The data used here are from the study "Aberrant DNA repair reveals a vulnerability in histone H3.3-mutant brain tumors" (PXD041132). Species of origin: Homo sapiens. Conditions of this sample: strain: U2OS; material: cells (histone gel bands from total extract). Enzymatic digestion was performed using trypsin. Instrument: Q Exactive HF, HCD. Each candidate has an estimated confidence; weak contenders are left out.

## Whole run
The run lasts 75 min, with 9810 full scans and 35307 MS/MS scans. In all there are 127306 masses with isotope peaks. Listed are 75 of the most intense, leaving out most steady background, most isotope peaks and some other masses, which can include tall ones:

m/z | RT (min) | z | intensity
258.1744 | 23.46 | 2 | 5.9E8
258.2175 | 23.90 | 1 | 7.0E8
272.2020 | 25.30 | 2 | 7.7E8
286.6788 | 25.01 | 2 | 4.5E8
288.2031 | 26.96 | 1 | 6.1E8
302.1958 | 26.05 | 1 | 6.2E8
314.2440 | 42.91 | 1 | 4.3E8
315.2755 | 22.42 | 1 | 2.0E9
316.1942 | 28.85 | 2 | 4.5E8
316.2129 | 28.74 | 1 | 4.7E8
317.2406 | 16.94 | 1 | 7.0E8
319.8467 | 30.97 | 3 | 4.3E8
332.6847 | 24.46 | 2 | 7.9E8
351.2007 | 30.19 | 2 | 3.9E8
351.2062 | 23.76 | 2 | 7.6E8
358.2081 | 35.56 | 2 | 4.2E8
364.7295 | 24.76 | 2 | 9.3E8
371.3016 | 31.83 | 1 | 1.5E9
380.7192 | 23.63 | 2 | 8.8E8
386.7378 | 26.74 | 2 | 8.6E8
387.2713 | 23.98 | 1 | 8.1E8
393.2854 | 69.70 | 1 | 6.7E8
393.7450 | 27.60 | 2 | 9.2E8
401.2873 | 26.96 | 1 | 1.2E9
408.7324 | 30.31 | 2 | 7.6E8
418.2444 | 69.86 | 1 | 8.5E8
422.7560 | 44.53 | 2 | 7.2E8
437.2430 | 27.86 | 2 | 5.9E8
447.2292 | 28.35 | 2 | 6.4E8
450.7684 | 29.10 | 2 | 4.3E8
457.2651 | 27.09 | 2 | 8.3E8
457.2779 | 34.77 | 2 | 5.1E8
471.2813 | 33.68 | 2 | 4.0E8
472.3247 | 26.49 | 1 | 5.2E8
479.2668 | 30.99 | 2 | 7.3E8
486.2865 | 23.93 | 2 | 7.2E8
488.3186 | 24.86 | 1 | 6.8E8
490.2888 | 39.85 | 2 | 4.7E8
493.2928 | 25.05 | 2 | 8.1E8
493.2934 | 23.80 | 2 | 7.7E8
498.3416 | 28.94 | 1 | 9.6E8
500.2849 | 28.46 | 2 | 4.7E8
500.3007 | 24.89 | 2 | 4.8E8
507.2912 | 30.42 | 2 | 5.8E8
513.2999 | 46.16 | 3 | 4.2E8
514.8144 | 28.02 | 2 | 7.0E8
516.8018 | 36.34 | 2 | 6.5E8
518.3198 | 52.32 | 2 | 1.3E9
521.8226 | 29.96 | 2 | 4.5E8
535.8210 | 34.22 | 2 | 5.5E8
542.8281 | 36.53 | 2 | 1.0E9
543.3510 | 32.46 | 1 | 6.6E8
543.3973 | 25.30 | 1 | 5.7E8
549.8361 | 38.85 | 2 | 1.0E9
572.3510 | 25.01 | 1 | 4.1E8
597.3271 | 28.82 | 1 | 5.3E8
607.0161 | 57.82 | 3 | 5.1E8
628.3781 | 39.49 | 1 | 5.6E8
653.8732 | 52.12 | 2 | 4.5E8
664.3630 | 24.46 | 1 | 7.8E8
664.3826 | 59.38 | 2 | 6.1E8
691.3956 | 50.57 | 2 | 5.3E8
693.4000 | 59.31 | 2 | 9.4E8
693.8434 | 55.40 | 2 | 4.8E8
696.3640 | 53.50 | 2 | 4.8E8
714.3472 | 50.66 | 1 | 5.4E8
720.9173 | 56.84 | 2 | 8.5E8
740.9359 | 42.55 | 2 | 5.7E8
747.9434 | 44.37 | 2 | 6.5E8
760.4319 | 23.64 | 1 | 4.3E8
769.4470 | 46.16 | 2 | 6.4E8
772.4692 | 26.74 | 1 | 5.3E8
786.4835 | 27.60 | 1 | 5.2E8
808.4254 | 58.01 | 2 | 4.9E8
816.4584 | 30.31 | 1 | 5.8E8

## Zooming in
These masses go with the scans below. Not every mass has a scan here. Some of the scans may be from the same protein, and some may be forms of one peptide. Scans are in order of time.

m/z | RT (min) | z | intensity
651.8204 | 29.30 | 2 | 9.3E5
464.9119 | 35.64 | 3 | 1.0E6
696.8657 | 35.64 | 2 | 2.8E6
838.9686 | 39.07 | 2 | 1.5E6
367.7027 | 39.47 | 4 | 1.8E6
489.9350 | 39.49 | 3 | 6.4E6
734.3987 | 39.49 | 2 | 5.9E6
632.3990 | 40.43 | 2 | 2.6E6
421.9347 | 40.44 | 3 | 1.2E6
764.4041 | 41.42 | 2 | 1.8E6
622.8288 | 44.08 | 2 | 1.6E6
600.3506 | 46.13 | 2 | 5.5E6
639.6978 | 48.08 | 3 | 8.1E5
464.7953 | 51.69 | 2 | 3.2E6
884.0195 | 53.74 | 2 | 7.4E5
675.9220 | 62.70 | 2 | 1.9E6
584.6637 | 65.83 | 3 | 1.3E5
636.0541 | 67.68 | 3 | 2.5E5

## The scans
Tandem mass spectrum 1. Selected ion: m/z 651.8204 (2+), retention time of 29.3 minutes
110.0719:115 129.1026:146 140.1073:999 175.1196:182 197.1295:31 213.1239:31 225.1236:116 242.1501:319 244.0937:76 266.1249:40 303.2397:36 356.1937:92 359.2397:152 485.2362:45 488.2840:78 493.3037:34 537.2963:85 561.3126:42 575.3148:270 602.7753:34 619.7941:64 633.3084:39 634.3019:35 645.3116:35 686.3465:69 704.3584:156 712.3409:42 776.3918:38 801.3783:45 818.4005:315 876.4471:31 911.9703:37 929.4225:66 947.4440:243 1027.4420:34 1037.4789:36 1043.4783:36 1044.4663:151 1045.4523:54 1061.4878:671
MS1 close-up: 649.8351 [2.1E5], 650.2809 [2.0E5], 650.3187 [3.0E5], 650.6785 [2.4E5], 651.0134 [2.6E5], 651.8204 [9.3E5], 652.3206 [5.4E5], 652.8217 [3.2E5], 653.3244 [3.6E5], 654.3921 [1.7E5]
Peaks accounted for:
175.1196 y1
359.2397 y2
488.2840 y3
575.3148 y4
704.3584 y5
818.4005 y6
947.4440 y7
1061.4878 y8
242.1501 b2
356.1937 b3
485.2362 b4
686.3465 y5-H2O
801.3783 y6-NH3
1043.4783 y8-H2O
1044.4663 y8-NH3
225.1236 b2-NH3
244.0937 internal-NE
Sequence: GK[Propionyl]NENESEK[Propionyl]R, probability 90%

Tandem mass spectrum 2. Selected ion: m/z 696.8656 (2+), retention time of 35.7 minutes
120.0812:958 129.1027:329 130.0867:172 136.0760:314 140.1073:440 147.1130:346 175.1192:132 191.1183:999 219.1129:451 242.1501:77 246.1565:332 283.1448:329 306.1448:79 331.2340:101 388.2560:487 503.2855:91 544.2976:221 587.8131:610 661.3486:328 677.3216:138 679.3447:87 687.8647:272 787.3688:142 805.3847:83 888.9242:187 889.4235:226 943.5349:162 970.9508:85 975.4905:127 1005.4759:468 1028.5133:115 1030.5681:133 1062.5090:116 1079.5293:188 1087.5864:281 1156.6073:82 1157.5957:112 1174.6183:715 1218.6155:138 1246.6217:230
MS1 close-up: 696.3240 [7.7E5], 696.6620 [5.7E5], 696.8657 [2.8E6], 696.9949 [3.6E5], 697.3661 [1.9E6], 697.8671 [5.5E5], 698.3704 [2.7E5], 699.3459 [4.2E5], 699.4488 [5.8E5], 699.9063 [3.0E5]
Peaks accounted for:
147.1130 y1
331.2340 y2
388.2560 y3
503.2855 y4
943.5349 y8
1030.5681 y9
1087.5864 y10
544.2976 y10 2+
1174.6183 y11
587.8131 y11 2+
661.3486 y12 2+
219.1129 b2
306.1448 b3
1005.4759 b10
1246.6217 b12
129.1027 y1-H2O
130.0867 y1-NH3
1156.6073 y11-H2O
1157.5957 y11-NH3
191.1183 a2
687.8647 prec-H2O 2+
242.1501 internal-GK[Propionyl]
120.0812 imm. F
Sequence: AFSGSGNRLDGK[Propionyl]K, probability 90%

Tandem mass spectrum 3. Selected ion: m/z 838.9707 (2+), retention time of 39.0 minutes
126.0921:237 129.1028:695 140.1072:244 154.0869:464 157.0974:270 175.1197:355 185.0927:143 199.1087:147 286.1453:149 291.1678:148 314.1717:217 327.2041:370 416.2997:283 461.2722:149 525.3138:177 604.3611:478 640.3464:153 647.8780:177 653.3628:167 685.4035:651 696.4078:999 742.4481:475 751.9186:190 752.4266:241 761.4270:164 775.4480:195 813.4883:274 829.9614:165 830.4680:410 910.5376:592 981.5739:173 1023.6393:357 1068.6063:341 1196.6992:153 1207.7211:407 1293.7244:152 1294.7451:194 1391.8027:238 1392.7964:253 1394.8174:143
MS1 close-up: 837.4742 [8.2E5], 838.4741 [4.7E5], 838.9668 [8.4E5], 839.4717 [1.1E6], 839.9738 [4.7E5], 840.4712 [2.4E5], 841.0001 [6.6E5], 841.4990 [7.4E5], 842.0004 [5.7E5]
Peaks accounted for:
175.1197 y1
416.2997 y3
685.4035 y6
813.4883 y7
1023.6393 y9
1207.7211 y11
604.3611 y11 2+
1294.7451 y12
647.8780 y12 2+
1391.8027 y13
696.4078 y13 2+
157.0974 b2
286.1453 b3
751.9186 b15 2+
752.4266 y14-NH3 2+
129.1028 a2
829.9614 prec-H2O 2+
830.4680 prec-NH3 2+
185.0927 internal-PS
1392.7964 y13 iso1
Sequence: GVEPSPSPIKPGDIKR, probability 99%

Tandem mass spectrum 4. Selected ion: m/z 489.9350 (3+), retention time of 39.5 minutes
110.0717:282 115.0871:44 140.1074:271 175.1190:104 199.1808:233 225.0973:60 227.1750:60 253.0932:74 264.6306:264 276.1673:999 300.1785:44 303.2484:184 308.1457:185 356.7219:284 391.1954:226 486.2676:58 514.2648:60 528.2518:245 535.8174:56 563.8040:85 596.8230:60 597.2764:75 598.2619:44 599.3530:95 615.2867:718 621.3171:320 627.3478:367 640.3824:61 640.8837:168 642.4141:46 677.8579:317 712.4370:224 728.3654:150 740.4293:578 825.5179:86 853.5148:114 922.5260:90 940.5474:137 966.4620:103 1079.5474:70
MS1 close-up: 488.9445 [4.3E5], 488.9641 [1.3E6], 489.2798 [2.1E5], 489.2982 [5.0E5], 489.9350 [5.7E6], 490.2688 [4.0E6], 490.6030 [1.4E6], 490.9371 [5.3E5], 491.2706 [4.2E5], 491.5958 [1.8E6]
Peaks accounted for:
175.1190 y1
276.1673 y2
391.1954 y3
528.2518 y4
264.6306 y4 2+
615.2867 y5
308.1457 y5 2+
728.3654 y6
563.8040 y9 2+
621.3171 y10 2+
677.8579 y11 2+
227.1750 b2
627.3478 b5
740.4293 b6
853.5148 b7
940.5474 b8
596.8230 b10 2+
597.2764 y5-H2O
598.2619 y5-NH3
922.5260 b8-H2O
199.1808 a2
599.3530 a5
712.4370 a6
825.5179 a7
225.0973 internal-SH
253.0932 internal-HD
514.2648 internal-IDRE
110.0717 imm. H
Sequence: LIDREIISHDTR, probability 99%

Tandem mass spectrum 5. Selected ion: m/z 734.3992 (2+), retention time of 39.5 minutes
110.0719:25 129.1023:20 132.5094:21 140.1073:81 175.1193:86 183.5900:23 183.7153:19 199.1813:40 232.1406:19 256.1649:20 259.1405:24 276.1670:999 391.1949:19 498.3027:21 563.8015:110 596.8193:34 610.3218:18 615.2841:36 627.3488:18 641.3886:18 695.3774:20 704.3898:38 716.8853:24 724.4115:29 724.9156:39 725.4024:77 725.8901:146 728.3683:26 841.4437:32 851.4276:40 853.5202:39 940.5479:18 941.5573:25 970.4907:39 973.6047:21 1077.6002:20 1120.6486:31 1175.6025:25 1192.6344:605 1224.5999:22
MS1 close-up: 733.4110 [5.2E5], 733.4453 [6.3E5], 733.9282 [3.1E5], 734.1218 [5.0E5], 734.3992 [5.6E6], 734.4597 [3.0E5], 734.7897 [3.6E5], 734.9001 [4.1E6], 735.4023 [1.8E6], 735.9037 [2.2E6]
Same neutral mass as scan 4, at another charge and at about the same time. The peaks in common include scan 4's b8, b10 2+, y1, y2, y3, y5, y6 and y9 2+.
Peaks accounted for:
175.1193 y1
276.1670 y2
391.1949 y3
615.2841 y5
728.3683 y6
841.4437 y7
970.4907 y8
563.8015 y9 2+
498.3027 b4
627.3488 b5
853.5202 b7
940.5479 b8
1077.6002 b9
1192.6344 b10
596.8193 b10 2+
259.1405 y2-NH3
1224.5999 y10-NH3
610.3218 b5-NH3
1175.6025 b10-NH3
199.1813 a2
725.4024 prec-H2O 2+
725.8901 prec-NH3 2+
110.0719 imm. H
Sequence: LIDREIISHDTR, probability 99%

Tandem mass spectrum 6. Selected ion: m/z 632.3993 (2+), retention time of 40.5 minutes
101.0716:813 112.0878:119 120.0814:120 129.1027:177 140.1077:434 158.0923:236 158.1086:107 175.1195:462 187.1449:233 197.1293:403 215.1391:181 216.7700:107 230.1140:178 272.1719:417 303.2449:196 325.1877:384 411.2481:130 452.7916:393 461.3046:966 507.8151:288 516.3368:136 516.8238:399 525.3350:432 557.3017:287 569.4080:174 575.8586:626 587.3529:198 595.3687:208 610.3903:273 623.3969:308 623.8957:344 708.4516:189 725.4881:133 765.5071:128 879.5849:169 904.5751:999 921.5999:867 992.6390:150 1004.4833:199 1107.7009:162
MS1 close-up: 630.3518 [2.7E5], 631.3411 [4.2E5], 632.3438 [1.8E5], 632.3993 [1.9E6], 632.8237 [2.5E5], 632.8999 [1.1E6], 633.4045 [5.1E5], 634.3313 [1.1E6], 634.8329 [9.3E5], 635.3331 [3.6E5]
Peaks accounted for:
175.1195 y1
272.1719 y2
725.4881 y5
921.5999 y7
461.3046 y7 2+
525.3350 y8 2+
575.8586 y9 2+
215.1391 b2
992.6390 b8
158.0923 y1-NH3
411.2481 y3-NH3
595.3687 y4-NH3
708.4516 y5-NH3
904.5751 y7-NH3
452.7916 y7-NH3 2+
516.8238 y8-NH3 2+
197.1293 b2-H2O
325.1877 b3-H2O
187.1449 a2
623.3969 prec-H2O 2+
623.8957 prec-NH3 2+
230.1140 internal-TQ
101.0716 imm. Q
112.0878 imm. R-NH3
Sequence: ITQPVLK[Propionyl]RPR, probability 90%

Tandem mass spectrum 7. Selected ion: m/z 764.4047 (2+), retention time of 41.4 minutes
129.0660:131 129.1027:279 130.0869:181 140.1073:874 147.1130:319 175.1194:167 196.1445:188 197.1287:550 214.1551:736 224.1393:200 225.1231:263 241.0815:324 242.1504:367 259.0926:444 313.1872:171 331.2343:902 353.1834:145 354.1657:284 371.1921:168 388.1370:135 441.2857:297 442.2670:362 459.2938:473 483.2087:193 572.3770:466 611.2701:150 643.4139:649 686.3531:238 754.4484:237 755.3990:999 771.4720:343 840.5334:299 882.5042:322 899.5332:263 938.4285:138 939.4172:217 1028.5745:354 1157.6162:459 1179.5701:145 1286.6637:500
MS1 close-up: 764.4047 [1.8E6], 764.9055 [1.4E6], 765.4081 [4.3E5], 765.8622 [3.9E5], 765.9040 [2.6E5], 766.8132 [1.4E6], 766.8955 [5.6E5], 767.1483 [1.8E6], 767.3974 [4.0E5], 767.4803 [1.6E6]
Peaks accounted for:
147.1130 y1
331.2343 y2
459.2938 y3
572.3770 y4
643.4139 y5
771.4720 y6
899.5332 y7
1028.5745 y8
1157.6162 y9
1286.6637 y10
242.1504 b2
371.1921 b3
129.1027 y1-H2O
130.0869 y1-NH3
441.2857 y3-H2O
442.2670 y3-NH3
754.4484 y6-NH3
882.5042 y7-NH3
224.1393 b2-H2O
225.1231 b2-NH3
353.1834 b3-H2O
354.1657 b3-NH3
483.2087 b4-NH3
611.2701 b5-H2O
938.4285 b8-H2O
1179.5701 b10-H2O
214.1551 a2
755.3990 prec-H2O 2+
241.0815 internal-EE-H2O
259.0926 internal-EE
313.1872 internal-QK[Propionyl]
388.1370 internal-EEE
Sequence: QLEEEQQALQK[Propionyl]K, probability 90%

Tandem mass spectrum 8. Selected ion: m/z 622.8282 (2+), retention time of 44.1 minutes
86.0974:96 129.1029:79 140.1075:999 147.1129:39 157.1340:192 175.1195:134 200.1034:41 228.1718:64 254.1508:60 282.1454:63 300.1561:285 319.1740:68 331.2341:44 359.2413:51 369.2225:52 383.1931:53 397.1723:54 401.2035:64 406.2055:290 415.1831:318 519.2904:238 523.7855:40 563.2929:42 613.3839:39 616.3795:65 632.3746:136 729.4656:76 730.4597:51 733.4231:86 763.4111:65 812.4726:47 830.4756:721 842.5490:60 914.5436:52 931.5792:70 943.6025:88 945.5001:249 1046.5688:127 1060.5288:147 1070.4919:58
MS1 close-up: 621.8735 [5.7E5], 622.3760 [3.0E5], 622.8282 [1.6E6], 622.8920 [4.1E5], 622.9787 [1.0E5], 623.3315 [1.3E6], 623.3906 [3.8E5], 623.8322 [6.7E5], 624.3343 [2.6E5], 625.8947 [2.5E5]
Peaks accounted for:
175.1195 y1
319.1740 y3
406.2055 y4
519.2904 y5
632.3746 y6
733.4231 y7
830.4756 y8
945.5001 y9
1060.5288 y10
300.1561 b2
415.1831 b3
812.4726 y8-H2O
282.1454 b2-H2O
397.1723 b3-H2O
157.1340 a1
86.0974 imm. L/I
Sequence: [Propionyl]-KDDPTLLSSGR, probability 55%; K[Propionyl]DDPTLLSSGR, probability 35%
Localization is not certain.

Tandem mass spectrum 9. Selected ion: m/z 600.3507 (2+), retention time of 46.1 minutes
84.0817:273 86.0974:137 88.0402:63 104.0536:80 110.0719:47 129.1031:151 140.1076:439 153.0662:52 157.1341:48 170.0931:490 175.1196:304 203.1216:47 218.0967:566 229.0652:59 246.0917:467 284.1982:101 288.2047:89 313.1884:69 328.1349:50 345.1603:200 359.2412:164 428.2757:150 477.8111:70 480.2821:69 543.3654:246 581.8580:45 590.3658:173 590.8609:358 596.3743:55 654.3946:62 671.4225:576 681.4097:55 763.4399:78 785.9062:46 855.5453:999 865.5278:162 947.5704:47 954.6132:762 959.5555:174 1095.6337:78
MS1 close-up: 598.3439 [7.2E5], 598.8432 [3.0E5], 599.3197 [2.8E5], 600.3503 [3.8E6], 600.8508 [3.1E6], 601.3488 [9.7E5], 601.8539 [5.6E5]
Peaks accounted for:
175.1196 y1
288.2047 y2
359.2412 y3
543.3654 y4
671.4225 y5
855.5453 y6
428.2757 y6 2+
954.6132 y7
477.8111 y7 2+
246.0917 b2
345.1603 b3
654.3946 y5-NH3
229.0652 b2-NH3
328.1349 b3-NH3
218.0967 a2
284.1982 internal-VK[Propionyl]
313.1884 internal-K[Propionyl]Q
86.0974 imm. L/I
104.0536 imm. M
Sequence: NMVK[Propionyl]QK[Propionyl]ALR, probability 90%

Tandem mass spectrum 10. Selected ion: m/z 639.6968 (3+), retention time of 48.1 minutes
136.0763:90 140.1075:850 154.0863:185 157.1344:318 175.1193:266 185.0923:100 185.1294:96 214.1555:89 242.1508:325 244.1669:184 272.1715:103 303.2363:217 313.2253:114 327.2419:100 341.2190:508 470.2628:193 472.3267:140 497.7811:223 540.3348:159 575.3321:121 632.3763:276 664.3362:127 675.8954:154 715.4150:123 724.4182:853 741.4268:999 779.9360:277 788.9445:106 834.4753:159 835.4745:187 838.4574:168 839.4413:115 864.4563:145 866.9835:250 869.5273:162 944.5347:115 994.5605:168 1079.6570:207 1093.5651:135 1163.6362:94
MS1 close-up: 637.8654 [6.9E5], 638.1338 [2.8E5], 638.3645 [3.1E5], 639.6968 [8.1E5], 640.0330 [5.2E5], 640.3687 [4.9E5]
Peaks accounted for:
175.1193 y1
472.3267 y3
741.4268 y6
869.5273 y7
1079.6570 y9
540.3348 y9 2+
632.3763 y11 2+
675.8954 y12 2+
724.4182 y13 2+
788.9445 y14 2+
866.9835 y16 2+
242.1508 b2
341.2190 b3
470.2628 b4
779.9360 b15 2+
575.3321 y10-NH3 2+
715.4150 y13-H2O 2+
157.1344 a1
214.1555 a2
313.2253 a3
185.0923 internal-PS
Sequence: K[Propionyl]GVEPSPSPIKPGDIK[Propionyl]R, probability 80%; [Propionyl]-KGVEPSPSPIKPGDIK[Propionyl]R, probability 10%
Localization is not certain.

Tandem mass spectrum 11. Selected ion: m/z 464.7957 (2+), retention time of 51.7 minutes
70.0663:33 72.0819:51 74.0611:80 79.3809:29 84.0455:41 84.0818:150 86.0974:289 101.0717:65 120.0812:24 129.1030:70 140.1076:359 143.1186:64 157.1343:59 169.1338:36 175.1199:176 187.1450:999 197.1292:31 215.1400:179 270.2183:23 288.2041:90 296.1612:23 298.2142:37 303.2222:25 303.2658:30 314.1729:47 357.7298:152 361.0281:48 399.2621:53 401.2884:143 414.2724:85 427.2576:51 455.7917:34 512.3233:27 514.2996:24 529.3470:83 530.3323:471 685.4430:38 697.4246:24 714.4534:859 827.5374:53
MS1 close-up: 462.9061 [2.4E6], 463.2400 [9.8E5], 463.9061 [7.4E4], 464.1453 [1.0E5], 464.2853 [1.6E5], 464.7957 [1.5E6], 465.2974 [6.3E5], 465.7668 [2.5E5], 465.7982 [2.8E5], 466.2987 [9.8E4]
Peaks accounted for:
175.1199 y1
288.2041 y2
401.2884 y3
530.3323 y4
714.4534 y5
357.7298 y5 2+
827.5374 y6
414.2724 y6 2+
215.1400 b2
399.2621 b3
512.3233 y4-H2O
697.4246 y5-NH3
197.1292 b2-H2O
74.0611 a1
187.1450 a2
455.7917 prec-H2O 2+
270.2183 internal-LK[Propionyl]-CO
296.1612 internal-K[Propionyl]E-H2O
298.2142 internal-LK[Propionyl]
314.1729 internal-K[Propionyl]E
427.2576 internal-LK[Propionyl]E
84.0455 imm. E-H2O
86.0974 imm. L/I
Sequence: TLK[Propionyl]EILR, probability 90%

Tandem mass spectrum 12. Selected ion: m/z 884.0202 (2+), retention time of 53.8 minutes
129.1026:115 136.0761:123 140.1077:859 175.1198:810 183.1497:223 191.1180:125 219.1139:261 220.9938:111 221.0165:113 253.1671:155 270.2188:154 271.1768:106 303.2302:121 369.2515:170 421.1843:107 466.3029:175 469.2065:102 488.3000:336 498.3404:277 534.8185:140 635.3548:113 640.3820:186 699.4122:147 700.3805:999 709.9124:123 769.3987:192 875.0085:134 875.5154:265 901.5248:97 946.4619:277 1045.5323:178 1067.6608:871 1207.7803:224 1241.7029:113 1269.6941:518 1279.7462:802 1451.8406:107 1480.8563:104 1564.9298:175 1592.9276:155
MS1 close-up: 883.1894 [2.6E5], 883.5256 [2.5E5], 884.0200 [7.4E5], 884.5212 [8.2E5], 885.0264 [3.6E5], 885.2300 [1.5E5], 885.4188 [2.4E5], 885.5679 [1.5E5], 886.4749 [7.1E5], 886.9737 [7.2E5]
Peaks accounted for:
175.1198 y1
498.3404 y4
699.4122 y6
1067.6608 y8
1279.7462 y10
640.3820 y10 2+
219.1139 b2
488.3000 b4
700.3805 b6
534.8185 b8 2+
1269.6941 b10
635.3548 b10 2+
1592.9276 b13
271.1768 y2-NH3
709.9124 y11-NH3 2+
191.1180 a2
1241.7029 a10
1564.9298 a13
875.0085 prec-H2O 2+
875.5154 prec-NH3 2+
369.2515 internal-K[Propionyl]K[Propionyl]
Sequence: FAIRPDK[Propionyl]K[Propionyl]SNPIIR, probability 40%; none of these, probability 60%

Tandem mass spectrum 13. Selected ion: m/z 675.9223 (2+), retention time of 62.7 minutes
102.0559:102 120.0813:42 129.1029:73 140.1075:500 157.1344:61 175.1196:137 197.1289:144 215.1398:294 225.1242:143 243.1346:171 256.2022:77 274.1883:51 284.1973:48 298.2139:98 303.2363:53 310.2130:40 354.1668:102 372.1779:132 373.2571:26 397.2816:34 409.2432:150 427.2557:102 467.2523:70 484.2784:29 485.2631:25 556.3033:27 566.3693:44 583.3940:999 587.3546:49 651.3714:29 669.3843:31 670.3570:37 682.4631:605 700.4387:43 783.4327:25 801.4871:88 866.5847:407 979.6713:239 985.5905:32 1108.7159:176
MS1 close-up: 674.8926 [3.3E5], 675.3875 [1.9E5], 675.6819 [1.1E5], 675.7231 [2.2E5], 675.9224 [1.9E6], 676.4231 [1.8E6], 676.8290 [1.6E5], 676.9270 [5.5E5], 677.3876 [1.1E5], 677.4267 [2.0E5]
Peaks accounted for:
175.1196 y1
274.1883 y2
373.2571 y3
583.3940 y5
682.4631 y6
866.5847 y7
979.6713 y8
1108.7159 y9
243.1346 b2
372.1779 b3
485.2631 b4
669.3843 b5
566.3693 y5-NH3
225.1242 b2-H2O
354.1668 b3-H2O
467.2523 b4-H2O
651.3714 b5-H2O
102.0559 a1
215.1398 a2
197.1289 internal-VP
256.2022 internal-K[Propionyl]V-CO
284.1973 internal-K[Propionyl]V
298.2139 internal-LK[Propionyl]
310.2130 internal-VPL
397.2816 internal-LK[Propionyl]V
409.2432 internal-ELK[Propionyl]-H2O
427.2557 internal-ELK[Propionyl]
Sequence: ELELK[Propionyl]VPLVVR, probability 90%

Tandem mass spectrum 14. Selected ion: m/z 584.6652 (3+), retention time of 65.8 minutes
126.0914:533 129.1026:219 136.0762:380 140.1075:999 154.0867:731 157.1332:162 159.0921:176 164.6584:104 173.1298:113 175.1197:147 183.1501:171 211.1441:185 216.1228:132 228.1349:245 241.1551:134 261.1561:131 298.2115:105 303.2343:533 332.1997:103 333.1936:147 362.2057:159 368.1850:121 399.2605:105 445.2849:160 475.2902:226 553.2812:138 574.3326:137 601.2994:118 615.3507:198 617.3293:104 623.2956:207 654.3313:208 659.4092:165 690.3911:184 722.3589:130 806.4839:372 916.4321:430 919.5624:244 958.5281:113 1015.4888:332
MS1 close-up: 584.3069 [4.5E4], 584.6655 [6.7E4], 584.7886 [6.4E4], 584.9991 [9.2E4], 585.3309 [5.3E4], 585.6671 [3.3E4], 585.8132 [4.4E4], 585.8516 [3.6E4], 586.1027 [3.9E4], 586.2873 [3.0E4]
Peaks accounted for:
261.1561 y2
362.2057 y3
475.2902 y4
659.4092 y5
806.4839 y6
919.5624 y7
574.3326 y9 2+
228.1349 b2
129.1026 y1-H2O
399.2605 internal-K[Propionyl]LT
445.2849 internal-LFK[Propionyl]
136.0762 imm. Y
Sequence: LNITYPMLFK[Propionyl]LTNK, probability 90%

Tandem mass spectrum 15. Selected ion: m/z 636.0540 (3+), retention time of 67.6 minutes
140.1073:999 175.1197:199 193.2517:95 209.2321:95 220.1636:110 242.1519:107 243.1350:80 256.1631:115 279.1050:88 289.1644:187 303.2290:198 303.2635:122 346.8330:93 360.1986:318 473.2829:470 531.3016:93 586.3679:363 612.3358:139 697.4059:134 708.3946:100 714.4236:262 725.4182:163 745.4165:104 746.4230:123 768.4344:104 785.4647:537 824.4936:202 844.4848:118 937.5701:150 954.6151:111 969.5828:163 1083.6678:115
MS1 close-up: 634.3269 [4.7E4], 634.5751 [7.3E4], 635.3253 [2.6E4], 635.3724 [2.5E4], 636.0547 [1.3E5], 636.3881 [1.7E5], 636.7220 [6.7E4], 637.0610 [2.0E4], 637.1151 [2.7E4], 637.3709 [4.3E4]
Peaks accounted for:
175.1197 y1
289.1644 y3
360.1986 y4
473.2829 y5
586.3679 y6
714.4236 y7
785.4647 y8
969.5828 y9
242.1519 b4 2+
612.3358 b5
725.4182 b6
824.4936 b7
937.5701 b8
697.4059 y7-NH3
768.4344 y8-NH3
708.3946 b6-NH3
243.1350 internal-EI
Sequence: LNAK[Propionyl]EIVLK[Propionyl]AQILAGGR, probability 85%; none of these, probability 15%

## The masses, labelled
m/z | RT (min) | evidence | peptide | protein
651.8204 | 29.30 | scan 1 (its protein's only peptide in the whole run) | GK[Propionyl]NENESEK[Propionyl]R | EIF1AY (or a close relative) (rests on one peptide)
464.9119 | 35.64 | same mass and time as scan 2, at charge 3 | AFSGSGNRLDGK[Propionyl]K | UFD1
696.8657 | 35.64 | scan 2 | AFSGSGNRLDGK[Propionyl]K | UFD1
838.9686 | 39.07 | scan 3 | GVEPSPSPIKPGDIKR | UFD1
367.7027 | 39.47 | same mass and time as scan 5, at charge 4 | LIDREIISHDTR | CYB5R3
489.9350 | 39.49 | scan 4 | LIDREIISHDTR | CYB5R3
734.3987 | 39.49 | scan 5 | LIDREIISHDTR | CYB5R3
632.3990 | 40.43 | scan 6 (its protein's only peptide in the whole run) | ITQPVLK[Propionyl]RPR | METTL17 (rests on one peptide)
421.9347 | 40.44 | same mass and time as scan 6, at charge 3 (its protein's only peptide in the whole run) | ITQPVLK[Propionyl]RPR | METTL17 (rests on one peptide)
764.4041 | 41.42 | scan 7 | QLEEEQQALQK[Propionyl]K | TPM2
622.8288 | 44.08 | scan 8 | [Propionyl]-KDDPTLLSSGR (site uncertain) | PCMT1
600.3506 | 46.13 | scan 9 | NMVK[Propionyl]QK[Propionyl]ALR | CHMP5
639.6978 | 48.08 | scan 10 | K[Propionyl]GVEPSPSPIKPGDIK[Propionyl]R (site uncertain) | UFD1
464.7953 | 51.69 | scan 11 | TLK[Propionyl]EILR | APOBEC3B (or a close relative)
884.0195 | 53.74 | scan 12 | FAIRPDK[Propionyl]K[Propionyl]SNPIIR (only a guess) | CYB5R3, if the peptide is right
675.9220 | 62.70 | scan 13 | ELELK[Propionyl]VPLVVR | SUCLG2
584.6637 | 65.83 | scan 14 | LNITYPMLFK[Propionyl]LTNK | UFD1
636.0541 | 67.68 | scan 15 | LNAK[Propionyl]EIVLK[Propionyl]AQILAGGR | SUCLG2

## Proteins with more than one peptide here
- Scans 2, 3, 10 and 14: 4 peptides of Ubiquitin recognition factor in ER-associated degradation protein 1 (UFD1, Q92890). These scans cover residues 59-72 and 227-256 of its 307 residues.
- Scans 13 and 15: 2 peptides of Succinate--CoA ligase [GDP-forming] subunit beta, mitochondrial (SUCLG2, Q96I99). These scans cover residues 75-91 and 382-392 of its 432 residues.